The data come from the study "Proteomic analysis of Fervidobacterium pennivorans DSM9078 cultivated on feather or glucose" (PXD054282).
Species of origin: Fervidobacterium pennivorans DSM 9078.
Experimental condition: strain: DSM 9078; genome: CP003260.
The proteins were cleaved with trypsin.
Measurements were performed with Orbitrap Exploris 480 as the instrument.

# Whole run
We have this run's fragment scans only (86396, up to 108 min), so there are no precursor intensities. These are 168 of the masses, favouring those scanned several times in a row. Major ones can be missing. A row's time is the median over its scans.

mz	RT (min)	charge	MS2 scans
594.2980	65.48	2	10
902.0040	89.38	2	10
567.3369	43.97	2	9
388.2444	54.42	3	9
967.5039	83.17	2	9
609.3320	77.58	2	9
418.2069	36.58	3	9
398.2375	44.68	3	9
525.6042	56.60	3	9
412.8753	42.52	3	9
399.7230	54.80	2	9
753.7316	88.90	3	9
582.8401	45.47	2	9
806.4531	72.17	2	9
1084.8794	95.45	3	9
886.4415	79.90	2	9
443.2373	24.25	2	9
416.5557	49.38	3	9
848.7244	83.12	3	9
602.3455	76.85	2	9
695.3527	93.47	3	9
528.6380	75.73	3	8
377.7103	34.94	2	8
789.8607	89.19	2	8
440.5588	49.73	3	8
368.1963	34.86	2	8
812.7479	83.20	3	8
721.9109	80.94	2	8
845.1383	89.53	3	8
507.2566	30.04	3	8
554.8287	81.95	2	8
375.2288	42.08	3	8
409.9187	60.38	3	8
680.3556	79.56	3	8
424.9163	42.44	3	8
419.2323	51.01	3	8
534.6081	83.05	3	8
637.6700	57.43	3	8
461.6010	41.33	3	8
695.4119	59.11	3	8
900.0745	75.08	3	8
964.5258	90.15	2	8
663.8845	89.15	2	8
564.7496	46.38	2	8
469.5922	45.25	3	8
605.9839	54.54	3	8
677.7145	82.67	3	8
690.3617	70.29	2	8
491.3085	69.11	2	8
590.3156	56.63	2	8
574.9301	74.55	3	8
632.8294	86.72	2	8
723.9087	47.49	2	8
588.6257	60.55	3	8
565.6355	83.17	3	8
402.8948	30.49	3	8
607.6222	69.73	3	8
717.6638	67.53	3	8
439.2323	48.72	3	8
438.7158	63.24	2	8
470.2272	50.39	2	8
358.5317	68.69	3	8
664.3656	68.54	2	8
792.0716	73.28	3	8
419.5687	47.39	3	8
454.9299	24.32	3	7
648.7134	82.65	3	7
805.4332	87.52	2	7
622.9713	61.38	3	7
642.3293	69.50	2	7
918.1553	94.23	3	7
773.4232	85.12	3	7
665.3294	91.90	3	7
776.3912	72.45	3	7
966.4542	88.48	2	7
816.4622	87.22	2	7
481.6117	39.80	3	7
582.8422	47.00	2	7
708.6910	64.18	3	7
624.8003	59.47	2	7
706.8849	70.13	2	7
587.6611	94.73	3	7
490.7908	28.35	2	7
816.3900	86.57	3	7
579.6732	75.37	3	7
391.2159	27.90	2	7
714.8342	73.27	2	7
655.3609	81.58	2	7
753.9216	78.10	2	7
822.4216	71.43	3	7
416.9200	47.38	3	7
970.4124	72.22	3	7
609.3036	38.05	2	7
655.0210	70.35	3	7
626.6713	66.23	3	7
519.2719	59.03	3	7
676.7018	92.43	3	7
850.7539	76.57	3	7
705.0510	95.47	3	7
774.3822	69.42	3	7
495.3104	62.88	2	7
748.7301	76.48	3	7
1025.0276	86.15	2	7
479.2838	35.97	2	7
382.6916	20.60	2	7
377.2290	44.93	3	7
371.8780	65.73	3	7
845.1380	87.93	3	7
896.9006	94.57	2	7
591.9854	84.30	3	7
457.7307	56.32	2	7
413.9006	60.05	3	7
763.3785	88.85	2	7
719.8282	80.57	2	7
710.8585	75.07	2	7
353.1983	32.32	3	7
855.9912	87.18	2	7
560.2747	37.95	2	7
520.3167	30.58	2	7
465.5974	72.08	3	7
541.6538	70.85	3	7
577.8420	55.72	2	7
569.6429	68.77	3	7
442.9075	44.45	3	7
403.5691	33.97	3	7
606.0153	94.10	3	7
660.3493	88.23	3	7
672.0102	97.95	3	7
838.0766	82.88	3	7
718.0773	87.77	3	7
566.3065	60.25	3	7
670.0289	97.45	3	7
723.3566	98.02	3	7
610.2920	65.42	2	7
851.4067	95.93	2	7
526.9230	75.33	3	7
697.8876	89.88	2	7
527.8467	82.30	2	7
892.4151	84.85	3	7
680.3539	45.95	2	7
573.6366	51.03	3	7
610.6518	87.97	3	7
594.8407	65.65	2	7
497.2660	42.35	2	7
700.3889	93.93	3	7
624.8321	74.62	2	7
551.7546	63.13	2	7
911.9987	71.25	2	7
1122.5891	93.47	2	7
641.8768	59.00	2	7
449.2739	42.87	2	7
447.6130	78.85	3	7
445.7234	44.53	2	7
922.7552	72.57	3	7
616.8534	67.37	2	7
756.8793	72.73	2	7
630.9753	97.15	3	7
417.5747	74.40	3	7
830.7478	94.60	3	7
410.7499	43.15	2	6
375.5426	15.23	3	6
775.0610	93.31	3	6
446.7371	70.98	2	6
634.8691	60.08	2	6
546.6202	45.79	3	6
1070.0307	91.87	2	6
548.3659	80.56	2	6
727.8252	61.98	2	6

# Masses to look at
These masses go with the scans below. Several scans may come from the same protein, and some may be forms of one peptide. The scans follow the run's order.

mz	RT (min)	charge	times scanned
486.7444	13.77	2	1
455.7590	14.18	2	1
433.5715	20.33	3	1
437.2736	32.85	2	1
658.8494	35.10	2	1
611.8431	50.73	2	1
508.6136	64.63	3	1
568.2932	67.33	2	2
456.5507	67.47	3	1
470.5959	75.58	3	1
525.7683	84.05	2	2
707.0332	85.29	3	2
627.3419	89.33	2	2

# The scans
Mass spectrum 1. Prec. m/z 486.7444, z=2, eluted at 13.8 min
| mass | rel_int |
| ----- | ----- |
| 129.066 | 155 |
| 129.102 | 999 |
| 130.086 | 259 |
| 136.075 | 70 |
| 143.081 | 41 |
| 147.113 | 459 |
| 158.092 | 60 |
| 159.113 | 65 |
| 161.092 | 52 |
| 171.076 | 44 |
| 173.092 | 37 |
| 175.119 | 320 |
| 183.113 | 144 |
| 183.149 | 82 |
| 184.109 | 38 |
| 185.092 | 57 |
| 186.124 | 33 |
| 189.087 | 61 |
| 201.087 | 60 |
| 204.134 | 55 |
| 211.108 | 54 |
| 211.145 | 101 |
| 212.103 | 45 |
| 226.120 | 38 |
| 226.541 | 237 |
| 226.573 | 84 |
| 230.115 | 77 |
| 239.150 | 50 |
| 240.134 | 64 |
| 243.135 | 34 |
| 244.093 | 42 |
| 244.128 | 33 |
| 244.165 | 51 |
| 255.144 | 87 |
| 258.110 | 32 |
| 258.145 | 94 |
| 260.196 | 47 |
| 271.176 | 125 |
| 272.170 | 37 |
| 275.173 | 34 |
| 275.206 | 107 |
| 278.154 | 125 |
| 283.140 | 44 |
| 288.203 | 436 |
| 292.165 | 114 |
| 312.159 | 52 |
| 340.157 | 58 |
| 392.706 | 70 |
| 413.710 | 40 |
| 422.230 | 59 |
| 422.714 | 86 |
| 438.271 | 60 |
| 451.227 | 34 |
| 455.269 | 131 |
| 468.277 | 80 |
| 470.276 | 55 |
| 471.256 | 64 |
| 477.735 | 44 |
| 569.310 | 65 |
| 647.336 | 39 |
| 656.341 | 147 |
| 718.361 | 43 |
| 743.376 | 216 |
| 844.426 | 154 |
Best match: GATSSMYKK
Match probability: 0.99
Source protein: TIGR00269 family protein (Ferpe_1290, H9UCX7)
Peak labels: b2 (129.066), y1-H2O (129.102), y1-NH3 (130.086), imm(Y) (136.075), y1 (147.113), b3-H2O (212.103), b3 (230.115), y2 (275.206), y7-H2O²⁺ (413.710), y7²⁺ (422.714), y3 (438.271), precursor-H2O²⁺ (477.735), y4 (569.310), y5 (656.341), y6 (743.376), y7 (844.426)

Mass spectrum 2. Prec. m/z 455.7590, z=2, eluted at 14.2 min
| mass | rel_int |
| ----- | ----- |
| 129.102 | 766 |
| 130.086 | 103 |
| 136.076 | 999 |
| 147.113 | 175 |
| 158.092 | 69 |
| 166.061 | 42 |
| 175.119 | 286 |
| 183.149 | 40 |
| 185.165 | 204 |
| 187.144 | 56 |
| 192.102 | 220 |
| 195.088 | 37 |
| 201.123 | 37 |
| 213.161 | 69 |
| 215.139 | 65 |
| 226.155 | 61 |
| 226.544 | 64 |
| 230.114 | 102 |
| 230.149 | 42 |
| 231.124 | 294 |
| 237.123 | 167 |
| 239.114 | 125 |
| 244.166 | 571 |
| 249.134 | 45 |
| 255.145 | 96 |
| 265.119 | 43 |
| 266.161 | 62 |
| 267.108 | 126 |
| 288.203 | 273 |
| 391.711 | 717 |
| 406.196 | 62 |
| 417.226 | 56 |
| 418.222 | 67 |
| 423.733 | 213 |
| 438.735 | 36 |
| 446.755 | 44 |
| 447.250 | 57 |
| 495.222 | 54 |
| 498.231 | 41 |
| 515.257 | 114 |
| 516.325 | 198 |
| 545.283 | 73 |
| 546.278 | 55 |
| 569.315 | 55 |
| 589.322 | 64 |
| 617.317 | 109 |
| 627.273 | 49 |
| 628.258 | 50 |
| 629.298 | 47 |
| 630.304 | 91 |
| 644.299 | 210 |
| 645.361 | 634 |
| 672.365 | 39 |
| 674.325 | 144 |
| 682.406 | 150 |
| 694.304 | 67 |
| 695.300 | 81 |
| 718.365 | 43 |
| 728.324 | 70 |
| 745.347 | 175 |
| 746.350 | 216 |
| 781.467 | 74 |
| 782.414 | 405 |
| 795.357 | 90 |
Best match: KHEVELR
Match probability: 0.30
Could also be: another sequence or form, probability 0.70
Source protein: TIGR00269 family protein (Ferpe_1290, H9UCX7), if the peptide is right
Peak labels: y1-NH3 (158.092), y1 (175.119), b2-NH3 (249.134), b2 (266.161), y2 (288.203), y6²⁺ (391.711), precursor-H2O²⁺ (446.755), precursor-NH3²⁺ (447.250), int. HEVE (495.222), y5 (645.361), y6 (782.414)

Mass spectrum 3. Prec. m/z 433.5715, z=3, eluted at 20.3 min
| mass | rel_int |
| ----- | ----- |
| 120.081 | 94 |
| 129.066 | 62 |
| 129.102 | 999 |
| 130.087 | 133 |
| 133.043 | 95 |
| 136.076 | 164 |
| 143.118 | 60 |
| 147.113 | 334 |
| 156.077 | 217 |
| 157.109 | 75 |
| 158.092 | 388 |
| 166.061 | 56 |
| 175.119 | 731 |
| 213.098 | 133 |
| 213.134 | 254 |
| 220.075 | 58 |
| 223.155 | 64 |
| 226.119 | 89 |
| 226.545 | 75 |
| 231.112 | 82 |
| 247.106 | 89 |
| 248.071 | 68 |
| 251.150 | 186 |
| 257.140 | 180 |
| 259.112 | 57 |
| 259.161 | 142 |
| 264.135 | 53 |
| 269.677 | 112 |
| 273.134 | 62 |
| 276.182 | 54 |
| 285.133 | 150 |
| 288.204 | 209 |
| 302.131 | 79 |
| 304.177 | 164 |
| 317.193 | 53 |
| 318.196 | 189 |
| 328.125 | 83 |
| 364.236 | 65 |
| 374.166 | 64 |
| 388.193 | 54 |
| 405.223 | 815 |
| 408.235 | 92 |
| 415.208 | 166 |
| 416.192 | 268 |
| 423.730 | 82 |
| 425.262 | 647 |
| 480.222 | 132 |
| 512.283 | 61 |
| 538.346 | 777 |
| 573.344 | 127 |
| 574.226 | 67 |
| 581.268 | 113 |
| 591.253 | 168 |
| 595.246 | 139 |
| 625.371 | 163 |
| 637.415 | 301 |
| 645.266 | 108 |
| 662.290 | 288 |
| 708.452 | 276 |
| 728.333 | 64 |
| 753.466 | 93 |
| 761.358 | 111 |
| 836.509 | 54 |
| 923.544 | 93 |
Best match: KC[+57.0215]SSQAVIHLR
Match probability: 0.99
Source protein: TIGR00269 family protein (Ferpe_1290, H9UCX7)
Peak labels: imm(C(cam)) (133.043), y1-H2O (157.109), y1-NH3 (158.092), y1 (175.119), y3²⁺ (213.134), int. C[+57.0215]S-CO (220.075), int. IH-CO (223.155), int. C[+57.0215]S (248.071), int. IH (251.150), y4²⁺ (269.677), y2 (288.204), int. IHL (364.236), int. SSQA (374.166), y3-NH3 (408.235), y3 (425.262), y4 (538.346), b5-NH3 (574.226), b5 (591.253), y5 (637.415), b6-NH3 (645.266), b6 (662.290), y6 (708.452), b7 (761.358), y7 (836.509), y8 (923.544)

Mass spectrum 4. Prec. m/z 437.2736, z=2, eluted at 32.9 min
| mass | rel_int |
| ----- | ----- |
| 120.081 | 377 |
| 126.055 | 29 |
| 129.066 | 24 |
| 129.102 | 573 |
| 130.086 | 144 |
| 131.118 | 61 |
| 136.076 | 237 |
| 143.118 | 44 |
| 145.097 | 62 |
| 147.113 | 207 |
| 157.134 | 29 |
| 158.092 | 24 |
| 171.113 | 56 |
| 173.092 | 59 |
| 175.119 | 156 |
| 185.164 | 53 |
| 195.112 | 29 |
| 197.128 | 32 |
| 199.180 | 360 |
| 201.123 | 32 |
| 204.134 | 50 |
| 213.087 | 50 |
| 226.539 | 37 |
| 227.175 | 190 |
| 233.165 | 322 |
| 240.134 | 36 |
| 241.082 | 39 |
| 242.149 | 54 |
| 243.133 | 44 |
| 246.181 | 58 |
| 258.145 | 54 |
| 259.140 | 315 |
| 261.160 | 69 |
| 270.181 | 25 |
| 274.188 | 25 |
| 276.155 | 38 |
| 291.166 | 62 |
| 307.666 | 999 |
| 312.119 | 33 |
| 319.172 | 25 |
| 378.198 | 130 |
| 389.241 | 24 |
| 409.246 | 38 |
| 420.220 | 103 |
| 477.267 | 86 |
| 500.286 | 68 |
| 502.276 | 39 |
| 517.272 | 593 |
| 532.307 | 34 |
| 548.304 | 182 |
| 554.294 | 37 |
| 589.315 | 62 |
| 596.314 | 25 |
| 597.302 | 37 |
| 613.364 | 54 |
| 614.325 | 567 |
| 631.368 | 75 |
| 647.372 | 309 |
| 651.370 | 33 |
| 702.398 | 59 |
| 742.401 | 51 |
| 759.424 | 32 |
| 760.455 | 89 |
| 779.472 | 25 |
Best match: ILVAVSSGK
Match probability: 0.99
Source protein: TIGR00269 family protein (Ferpe_1290, H9UCX7)
Peak labels: y1-H2O (129.102), y1-NH3 (130.086), y1 (147.113), a2 (199.180), y2 (204.134), b2 (227.175), int. AVS-H2O (240.134), int. AVS (258.145), int. VAV (270.181), y3 (291.166), y4 (378.198), y5 (477.267), y6 (548.304), y7 (647.372), y8 (760.455)

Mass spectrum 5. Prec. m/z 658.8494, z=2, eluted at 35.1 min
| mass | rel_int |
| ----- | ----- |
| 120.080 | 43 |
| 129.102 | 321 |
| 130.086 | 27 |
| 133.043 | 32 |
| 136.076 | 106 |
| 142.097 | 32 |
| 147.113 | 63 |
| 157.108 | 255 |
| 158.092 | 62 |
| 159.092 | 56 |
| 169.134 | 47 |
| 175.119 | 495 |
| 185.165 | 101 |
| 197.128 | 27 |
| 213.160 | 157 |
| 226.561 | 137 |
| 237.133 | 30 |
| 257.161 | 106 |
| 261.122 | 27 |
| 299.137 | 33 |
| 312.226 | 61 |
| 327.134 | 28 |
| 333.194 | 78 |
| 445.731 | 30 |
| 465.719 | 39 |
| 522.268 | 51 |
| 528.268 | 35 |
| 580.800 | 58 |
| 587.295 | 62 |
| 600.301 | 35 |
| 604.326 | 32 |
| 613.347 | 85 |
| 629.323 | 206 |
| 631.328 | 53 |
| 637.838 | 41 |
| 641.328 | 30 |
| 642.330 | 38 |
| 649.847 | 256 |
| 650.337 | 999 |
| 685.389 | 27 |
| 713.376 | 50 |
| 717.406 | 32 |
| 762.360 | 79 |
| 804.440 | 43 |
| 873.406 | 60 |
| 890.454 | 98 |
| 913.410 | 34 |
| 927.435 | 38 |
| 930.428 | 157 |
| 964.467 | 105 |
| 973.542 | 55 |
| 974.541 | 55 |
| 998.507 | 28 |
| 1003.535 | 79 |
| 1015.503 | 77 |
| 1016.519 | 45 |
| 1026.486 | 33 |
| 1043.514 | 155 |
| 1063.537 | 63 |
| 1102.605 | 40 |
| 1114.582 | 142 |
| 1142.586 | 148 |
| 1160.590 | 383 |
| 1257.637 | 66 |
Best match: RPVC[+57.0215]SIC[+57.0215]GIVR
Match probability: 0.99
Source protein: TIGR00269 family protein (Ferpe_1290, H9UCX7)
Peak labels: imm(C(cam)) (133.043), y1-H2O (157.108), y1-NH3 (158.092), int. PV-CO (169.134), y1 (175.119), int. IV-CO (185.165), int. PV (197.128), int. IV (213.160), b2-NH3 (237.133), y2-NH3 (257.161), b8²⁺ (465.719), y10²⁺ (580.800), y5-NH3 (587.295), y5 (604.326), precursor-H2O²⁺ (649.847), precursor-NH3²⁺ (650.337), b6 (713.376), y6 (717.406), y7 (804.440), b7 (873.406), b8-NH3 (913.410), b8 (930.428), y8 (964.467), b9-NH3 (1026.486), b9 (1043.514), y9 (1063.537), a10 (1114.582), b10 (1142.586), y10 (1160.590)

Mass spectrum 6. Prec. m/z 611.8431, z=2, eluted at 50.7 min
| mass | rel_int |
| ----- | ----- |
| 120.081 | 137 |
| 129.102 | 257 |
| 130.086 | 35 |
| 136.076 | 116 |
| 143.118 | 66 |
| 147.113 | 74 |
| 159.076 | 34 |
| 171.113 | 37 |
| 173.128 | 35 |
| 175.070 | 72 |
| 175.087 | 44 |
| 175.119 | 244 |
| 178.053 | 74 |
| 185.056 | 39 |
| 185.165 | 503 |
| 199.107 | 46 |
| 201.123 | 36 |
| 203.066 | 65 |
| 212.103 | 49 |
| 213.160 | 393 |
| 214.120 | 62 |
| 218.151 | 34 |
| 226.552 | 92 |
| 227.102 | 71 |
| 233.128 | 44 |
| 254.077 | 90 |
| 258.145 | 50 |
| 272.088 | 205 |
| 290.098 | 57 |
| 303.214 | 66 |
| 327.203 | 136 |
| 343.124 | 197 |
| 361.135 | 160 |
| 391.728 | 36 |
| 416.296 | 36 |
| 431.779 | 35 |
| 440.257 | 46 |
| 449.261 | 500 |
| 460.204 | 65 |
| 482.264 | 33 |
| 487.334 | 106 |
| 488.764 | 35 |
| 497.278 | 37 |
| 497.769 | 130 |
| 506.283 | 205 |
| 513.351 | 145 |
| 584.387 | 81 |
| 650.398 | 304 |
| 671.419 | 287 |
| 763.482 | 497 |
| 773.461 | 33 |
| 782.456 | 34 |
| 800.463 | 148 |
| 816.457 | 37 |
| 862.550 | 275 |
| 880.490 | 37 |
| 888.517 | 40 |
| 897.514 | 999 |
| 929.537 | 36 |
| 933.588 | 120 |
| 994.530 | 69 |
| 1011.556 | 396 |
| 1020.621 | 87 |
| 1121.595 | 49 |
Best match: DSSAVLYALKR
Match probability: 0.99
Source protein: TIGR00269 family protein (Ferpe_1290, H9UCX7)
Peak labels: imm(Y) (136.076), a2 (175.070), y1 (175.119), b2-H2O (185.056), b2 (203.066), int. SAV (258.145), b3-H2O (272.088), b3 (290.098), y2 (303.214), b4-H2O (343.124), b4 (361.135), y3 (416.296), y7²⁺ (431.779), b5 (460.204), y4 (487.334), y5 (650.398), y6 (763.482), y7 (862.550), y8 (933.588), y9 (1020.621)

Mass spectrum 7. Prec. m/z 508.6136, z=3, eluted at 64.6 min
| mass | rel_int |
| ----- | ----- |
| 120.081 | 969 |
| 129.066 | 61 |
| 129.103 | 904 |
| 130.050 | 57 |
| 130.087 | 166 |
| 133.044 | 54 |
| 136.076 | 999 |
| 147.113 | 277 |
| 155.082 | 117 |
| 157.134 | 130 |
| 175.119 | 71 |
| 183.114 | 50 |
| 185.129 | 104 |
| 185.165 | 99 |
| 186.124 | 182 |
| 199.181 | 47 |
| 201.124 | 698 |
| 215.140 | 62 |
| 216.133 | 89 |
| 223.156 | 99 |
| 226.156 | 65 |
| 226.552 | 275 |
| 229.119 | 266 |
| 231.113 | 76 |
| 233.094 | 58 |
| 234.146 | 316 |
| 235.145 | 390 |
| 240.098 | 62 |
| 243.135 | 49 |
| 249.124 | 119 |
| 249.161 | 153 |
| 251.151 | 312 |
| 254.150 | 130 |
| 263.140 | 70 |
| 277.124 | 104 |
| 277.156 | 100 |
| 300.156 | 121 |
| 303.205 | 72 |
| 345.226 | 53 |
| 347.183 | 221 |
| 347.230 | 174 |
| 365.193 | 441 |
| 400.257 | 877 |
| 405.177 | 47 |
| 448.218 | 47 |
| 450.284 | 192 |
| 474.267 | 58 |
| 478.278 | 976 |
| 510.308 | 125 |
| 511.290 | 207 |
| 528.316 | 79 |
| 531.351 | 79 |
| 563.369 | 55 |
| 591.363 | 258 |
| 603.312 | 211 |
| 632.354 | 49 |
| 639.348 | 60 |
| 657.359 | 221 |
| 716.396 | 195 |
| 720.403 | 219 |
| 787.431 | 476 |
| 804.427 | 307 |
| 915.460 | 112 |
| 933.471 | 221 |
Best match: HLNLLEFEQPGVK
Match probability: 0.99
Source protein: TIGR00269 family protein (Ferpe_1290, H9UCX7)
Peak labels: imm(F) (120.081), y1-H2O (129.103), y1-NH3 (130.087), y1 (147.113), int. PG (155.082), int. LE-CO (215.140), a2 (223.156), int. LE (243.135), b2 (251.151), int. PGV (254.150), y3 (303.205), b3-H2O (347.183), b3 (365.193), y4 (400.257), int. FEQ (405.177), a4 (450.284), b4 (478.278), y5-NH3 (511.290), y5 (528.316), a5 (563.369), b5 (591.363), y6-H2O (639.348), y6 (657.359), b6 (720.403), y7 (804.427), y8-H2O (915.460), y8 (933.471)

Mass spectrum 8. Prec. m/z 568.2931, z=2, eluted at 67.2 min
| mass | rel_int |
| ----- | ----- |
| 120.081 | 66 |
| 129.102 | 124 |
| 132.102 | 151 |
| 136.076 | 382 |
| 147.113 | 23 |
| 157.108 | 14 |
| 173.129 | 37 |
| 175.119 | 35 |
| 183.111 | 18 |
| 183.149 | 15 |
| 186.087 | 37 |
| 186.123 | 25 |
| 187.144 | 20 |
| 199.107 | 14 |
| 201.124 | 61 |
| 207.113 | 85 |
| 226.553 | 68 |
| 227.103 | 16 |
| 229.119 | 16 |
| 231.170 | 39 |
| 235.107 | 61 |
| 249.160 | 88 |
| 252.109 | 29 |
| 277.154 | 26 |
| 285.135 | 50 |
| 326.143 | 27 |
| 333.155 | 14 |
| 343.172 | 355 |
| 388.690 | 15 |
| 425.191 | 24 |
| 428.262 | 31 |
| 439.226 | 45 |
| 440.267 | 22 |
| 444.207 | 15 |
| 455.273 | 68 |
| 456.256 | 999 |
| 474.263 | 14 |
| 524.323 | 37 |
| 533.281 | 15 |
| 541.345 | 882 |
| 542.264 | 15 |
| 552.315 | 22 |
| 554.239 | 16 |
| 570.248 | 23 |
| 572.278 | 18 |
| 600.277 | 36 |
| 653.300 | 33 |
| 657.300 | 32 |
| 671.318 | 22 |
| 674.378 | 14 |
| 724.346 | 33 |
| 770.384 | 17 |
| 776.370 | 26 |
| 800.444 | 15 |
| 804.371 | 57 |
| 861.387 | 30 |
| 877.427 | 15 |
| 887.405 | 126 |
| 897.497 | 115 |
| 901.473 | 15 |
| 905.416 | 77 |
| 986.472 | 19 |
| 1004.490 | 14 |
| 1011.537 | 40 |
Best match: YAVEHGFTVL
Match probability: 0.99
Source protein: TIGR00269 family protein (Ferpe_1290, H9UCX7)
Peak labels: imm(F) (120.081), y1 (132.102), imm(Y) (136.076), a2 (207.113), y2 (231.170), b2 (235.107), b8-H2O²⁺ (444.207), b5 (600.277), b6 (657.300), a7 (776.370), b7 (804.371), b8-H2O (887.405), y8 (901.473), b8 (905.416), b9-H2O (986.472), b9 (1004.490)

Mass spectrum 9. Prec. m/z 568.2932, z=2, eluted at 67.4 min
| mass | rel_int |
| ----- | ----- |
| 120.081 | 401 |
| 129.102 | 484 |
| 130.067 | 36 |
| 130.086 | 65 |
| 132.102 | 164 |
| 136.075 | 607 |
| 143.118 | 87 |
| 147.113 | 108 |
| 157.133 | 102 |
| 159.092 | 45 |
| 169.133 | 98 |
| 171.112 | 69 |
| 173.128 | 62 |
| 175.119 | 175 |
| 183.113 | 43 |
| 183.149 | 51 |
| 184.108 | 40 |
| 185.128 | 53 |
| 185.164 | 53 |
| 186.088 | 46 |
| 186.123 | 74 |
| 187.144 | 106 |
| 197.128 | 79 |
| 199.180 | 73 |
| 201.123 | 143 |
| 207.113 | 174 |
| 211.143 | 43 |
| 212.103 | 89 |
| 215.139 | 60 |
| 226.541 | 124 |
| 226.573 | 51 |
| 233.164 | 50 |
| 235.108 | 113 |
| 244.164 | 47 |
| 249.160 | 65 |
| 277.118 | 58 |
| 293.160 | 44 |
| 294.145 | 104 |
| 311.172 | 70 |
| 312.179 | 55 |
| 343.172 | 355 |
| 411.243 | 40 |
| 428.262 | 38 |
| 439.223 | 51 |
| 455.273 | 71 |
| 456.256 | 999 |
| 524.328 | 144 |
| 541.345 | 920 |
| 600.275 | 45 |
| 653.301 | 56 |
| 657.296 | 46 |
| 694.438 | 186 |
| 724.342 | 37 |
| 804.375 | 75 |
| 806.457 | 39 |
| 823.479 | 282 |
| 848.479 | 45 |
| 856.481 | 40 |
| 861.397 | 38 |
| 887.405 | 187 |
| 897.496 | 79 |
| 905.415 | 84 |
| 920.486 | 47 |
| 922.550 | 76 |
Same precursor as scan 8 and at about the same time. Shared peaks include scan 8's b2, b5, b6, b7, b8 and y1.
Best match: YAVEHGFTVL
Match probability: 0.75
Could also be: another sequence or form, probability 0.25
Source protein: TIGR00269 family protein (Ferpe_1290, H9UCX7), if the peptide is right
Peak labels: imm(F) (120.081), y1 (132.102), imm(Y) (136.075), a2 (207.113), b2 (235.108), b5 (600.275), b6 (657.296), b7 (804.375), b8-H2O (887.405), b8 (905.415)

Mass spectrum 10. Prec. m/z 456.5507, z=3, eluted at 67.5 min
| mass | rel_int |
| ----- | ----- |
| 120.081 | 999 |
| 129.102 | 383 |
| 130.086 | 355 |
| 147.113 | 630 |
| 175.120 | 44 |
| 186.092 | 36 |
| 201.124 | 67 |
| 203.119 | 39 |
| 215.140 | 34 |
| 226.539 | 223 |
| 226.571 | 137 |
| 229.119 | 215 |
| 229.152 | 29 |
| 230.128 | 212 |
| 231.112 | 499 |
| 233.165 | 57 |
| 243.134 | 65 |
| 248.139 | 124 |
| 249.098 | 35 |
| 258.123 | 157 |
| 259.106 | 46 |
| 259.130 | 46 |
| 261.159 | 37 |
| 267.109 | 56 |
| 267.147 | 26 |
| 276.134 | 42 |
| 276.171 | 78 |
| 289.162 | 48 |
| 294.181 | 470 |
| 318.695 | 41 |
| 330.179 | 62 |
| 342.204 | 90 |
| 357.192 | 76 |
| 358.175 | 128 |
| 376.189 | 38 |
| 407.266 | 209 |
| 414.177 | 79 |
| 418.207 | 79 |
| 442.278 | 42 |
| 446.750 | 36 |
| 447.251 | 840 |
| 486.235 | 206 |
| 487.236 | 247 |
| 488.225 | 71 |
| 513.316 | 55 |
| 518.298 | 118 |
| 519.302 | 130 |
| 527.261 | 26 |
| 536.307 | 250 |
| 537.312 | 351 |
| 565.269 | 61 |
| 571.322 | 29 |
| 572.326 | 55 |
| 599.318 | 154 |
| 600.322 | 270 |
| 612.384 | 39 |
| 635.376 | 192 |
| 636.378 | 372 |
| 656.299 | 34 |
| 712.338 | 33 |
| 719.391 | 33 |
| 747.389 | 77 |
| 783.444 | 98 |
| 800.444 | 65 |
Best match: EHFIEFFENR
Match probability: 0.99
Source protein: TIGR00269 family protein (Ferpe_1290, H9UCX7)
Peak labels: imm(F) (120.081), y1 (175.120), b2-H2O (249.098), b2 (267.109), y2 (289.162), b3 (414.177), y3 (418.207), b4 (527.261), y4 (565.269), b5 (656.299), y5 (712.338)

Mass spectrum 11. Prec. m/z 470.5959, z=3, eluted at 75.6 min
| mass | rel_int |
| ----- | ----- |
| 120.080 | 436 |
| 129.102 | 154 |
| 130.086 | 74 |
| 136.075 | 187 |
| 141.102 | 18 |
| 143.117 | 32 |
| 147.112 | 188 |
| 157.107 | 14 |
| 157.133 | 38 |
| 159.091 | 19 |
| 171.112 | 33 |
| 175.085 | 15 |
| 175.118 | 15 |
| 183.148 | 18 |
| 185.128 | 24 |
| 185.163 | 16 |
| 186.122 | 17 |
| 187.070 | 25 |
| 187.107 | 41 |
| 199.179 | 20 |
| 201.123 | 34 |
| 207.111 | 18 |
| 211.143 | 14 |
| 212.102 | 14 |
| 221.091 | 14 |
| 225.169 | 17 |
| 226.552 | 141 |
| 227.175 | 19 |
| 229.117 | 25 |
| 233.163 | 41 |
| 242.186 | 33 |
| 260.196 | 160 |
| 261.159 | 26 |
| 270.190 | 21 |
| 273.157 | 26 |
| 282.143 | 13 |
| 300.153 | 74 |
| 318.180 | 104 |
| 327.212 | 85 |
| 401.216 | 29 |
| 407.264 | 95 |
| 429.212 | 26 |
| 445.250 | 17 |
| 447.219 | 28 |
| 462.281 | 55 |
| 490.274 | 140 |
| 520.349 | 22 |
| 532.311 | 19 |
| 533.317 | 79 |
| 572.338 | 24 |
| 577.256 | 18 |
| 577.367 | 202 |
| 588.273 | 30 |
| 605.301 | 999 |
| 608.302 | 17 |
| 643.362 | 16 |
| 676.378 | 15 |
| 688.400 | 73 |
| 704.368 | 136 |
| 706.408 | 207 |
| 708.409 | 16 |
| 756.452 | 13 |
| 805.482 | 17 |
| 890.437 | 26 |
Best match: RLGYDVEGLFLK
Match probability: 0.99
Source protein: TIGR00269 family protein (Ferpe_1290, H9UCX7)
Peak labels: imm(F) (120.080), y1-H2O (129.102), y1-NH3 (130.086), imm(Y) (136.075), int. LG-CO (143.117), y1 (147.112), int. LG (171.112), int. EG (187.070), int. VE-CO (201.123), int. GY (221.091), int. VE (229.117), int. LF-CO (233.163), y2-H2O (242.186), y2 (260.196), int. LF (261.159), b2 (270.190), int. EGL-H2O (282.143), int. EGL (300.153), int. GLF (318.180), b3 (327.212), y3 (407.264), int. EGLF (447.219), a4 (462.281), b4 (490.274), y4 (520.349), y5 (577.367), b5-NH3 (588.273), b5 (605.301), a6 (676.378), y6-H2O (688.400), b6 (704.368), y6 (706.408), y7 (805.482), b8 (890.437)

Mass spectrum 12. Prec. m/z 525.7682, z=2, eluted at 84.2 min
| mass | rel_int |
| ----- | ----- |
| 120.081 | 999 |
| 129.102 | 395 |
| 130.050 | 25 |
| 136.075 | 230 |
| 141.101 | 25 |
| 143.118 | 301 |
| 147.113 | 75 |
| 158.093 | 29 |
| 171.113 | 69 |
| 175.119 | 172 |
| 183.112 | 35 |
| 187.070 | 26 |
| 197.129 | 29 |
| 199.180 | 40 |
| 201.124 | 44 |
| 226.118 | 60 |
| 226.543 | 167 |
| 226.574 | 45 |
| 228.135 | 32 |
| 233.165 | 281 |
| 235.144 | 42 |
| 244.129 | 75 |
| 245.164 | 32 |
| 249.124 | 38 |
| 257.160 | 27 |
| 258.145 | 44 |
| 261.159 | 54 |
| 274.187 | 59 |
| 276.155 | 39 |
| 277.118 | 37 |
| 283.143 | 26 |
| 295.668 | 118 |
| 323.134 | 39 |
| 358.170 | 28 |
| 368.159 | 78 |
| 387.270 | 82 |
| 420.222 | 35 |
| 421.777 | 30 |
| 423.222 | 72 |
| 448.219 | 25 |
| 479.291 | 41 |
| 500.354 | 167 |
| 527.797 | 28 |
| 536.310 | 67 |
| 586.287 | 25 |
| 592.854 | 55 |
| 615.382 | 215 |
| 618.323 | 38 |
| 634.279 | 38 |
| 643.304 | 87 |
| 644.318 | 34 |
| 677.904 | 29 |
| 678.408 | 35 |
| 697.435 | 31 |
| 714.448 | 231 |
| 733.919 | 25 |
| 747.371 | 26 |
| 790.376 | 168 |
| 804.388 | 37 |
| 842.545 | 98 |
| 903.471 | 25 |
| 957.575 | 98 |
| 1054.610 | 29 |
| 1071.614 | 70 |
Best match: FLFGYFEK
Match probability: 0.99
Source protein: TIGR00269 family protein (Ferpe_1290, H9UCX7)
Peak labels: imm(F) (120.081), y1-H2O (129.102), imm(Y) (136.075), y1 (147.113), a2 (233.165), y2-H2O (258.145), b2 (261.159), y2 (276.155), int. FGY (368.159), y3 (423.222), y4 (586.287), y5 (643.304), y6 (790.376), y7 (903.471)

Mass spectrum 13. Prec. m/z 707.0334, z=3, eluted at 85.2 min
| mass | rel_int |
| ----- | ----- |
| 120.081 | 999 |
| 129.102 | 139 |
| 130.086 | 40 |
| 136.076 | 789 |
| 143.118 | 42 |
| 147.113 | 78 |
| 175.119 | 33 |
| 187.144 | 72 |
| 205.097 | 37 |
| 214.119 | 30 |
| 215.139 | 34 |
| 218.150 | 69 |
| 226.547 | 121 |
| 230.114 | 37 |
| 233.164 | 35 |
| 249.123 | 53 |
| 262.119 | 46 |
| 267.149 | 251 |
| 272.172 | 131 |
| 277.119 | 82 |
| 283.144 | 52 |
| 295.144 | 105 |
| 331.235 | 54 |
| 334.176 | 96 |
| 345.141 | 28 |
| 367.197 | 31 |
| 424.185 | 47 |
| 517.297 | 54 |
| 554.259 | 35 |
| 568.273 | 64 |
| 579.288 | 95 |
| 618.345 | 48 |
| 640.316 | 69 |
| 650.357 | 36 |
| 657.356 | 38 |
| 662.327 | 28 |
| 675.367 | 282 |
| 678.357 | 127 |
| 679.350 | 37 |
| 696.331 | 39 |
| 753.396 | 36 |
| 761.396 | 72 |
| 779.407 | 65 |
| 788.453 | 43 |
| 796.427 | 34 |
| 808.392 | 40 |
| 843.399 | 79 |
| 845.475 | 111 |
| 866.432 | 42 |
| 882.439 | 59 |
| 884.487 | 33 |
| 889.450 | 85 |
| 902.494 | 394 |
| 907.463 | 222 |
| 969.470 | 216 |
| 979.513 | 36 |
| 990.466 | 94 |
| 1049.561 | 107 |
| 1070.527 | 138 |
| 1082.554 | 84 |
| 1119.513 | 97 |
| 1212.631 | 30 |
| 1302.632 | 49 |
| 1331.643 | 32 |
Best match: VNIHDVTQYFGGLGTGEIAK
Match probability: 0.99
Source protein: TIGR00269 family protein (Ferpe_1290, H9UCX7)
Peak labels: imm(F) (120.081), y1-H2O (129.102), y1-NH3 (130.086), imm(Y) (136.076), y1 (147.113), int. FG (205.097), b2 (214.119), y2 (218.150), int. TQ (230.114), int. FGG (262.119), y3 (331.235), int. GTGE (345.141), y5 (517.297), b5 (579.288), y6 (618.345), y7-H2O (657.356), y13-NH3²⁺ (662.327), y7 (675.367), b6 (678.357), b7-H2O (761.396), b7 (779.407), y8 (788.453), y9 (845.475), y10-H2O (884.487), b8-H2O (889.450), y10 (902.494), b8 (907.463), y11 (1049.561), b9 (1070.527), y12 (1212.631), b12 (1331.643)
Likely co-fragmented peptide: FFEFFQSNYGK [z=2] - b2 (295.144), y3 (367.197), b3 (424.185), y5 (568.273), y6 (696.331), y7 (843.399), y8 (990.466), y9 (1119.513)

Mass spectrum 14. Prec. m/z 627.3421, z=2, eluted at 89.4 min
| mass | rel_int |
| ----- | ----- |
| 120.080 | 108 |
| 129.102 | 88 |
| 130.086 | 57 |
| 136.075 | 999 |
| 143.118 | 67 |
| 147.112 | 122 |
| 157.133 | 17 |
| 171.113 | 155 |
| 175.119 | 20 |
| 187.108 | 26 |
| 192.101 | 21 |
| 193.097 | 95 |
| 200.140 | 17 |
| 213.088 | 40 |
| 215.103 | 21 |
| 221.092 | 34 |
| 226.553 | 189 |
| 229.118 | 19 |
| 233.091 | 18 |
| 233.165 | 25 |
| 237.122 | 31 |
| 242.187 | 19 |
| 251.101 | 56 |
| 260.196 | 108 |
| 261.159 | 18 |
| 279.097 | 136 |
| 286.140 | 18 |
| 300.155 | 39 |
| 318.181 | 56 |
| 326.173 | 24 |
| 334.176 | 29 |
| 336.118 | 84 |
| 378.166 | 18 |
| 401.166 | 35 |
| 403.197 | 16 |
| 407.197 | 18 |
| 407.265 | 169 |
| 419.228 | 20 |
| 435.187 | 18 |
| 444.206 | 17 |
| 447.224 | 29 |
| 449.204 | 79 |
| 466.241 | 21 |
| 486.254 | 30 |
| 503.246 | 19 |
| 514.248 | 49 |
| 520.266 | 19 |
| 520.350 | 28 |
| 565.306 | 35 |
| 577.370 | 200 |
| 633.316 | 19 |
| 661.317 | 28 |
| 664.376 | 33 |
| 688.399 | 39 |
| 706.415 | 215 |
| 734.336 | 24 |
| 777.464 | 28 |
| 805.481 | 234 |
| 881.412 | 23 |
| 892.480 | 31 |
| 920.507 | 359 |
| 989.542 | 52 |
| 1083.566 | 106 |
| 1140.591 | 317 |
Against scan 11, the neutral mass is about 156.10 Da lighter. Recurring here: that scan's y1, y2, y3, y4, y5, y6 and y7. Moved by the same mass: that scan's b3 to 171.113 (b2 here), b4 to 334.176 (b3 here), b5 to 449.204 (b4 here), b8 to 734.336 (b7 here).
Best match: LGYDVEGLFLK
Match probability: 0.99
Source protein: TIGR00269 family protein (Ferpe_1290, H9UCX7)
Peak labels: imm(F) (120.080), y1-H2O (129.102), y1-NH3 (130.086), imm(Y) (136.075), a2 (143.118), y1 (147.112), b2 (171.113), int. DV-CO (187.108), int. GY-CO (193.097), int. DV (215.103), int. GY (221.092), int. VE (229.118), int. LF-CO (233.165), y2-H2O (242.187), int. YD-CO (251.101), y2 (260.196), int. LF (261.159), int. YD (279.097), int. VEG (286.140), int. EGL (300.155), int. GLF (318.181), b3 (334.176), int. GYD (336.118), int. YDV (378.166), int. DVEG (401.166), y3 (407.265), int. GYDV (435.187), int. EGLF (447.224), b4 (449.204), y4 (520.350), y5 (577.370), y6-H2O (688.399), y6 (706.415), b7 (734.336), y7 (805.481), y8 (920.507), y9 (1083.566), y10 (1140.591)

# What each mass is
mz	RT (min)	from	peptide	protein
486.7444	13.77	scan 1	GATSSMYKK	TIGR00269 family protein (H9UCX7)
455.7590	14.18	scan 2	KHEVELR (only a guess)	TIGR00269 family protein (H9UCX7), if the peptide is right
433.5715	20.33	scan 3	KC[+57.0215]SSQAVIHLR	TIGR00269 family protein (H9UCX7)
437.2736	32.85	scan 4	ILVAVSSGK	TIGR00269 family protein (H9UCX7)
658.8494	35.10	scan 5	RPVC[+57.0215]SIC[+57.0215]GIVR	TIGR00269 family protein (H9UCX7)
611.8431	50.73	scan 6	DSSAVLYALKR	TIGR00269 family protein (H9UCX7)
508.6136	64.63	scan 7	HLNLLEFEQPGVK	TIGR00269 family protein (H9UCX7)
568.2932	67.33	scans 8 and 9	YAVEHGFTVL	TIGR00269 family protein (H9UCX7)
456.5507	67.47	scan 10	EHFIEFFENR	TIGR00269 family protein (H9UCX7)
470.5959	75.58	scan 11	RLGYDVEGLFLK	TIGR00269 family protein (H9UCX7)
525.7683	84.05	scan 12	FLFGYFEK	TIGR00269 family protein (H9UCX7)
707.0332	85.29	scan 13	VNIHDVTQYFGGLGTGEIAK	TIGR00269 family protein (H9UCX7)
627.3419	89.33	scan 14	LGYDVEGLFLK	TIGR00269 family protein (H9UCX7)

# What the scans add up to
- Scans 1, 3, 4, 5, 6, 7, 8, 10, 11, 12, 13 and 14: 12 peptides of TIGR00269 family protein (Ferpe_1290, H9UCX7). These scans cover residues 5-15, 24-33, 50-80, 103-122, 126-136, 143-152, 227-248 and 251-258 of its 303 residues. Scans 2 and 9 may belong here too.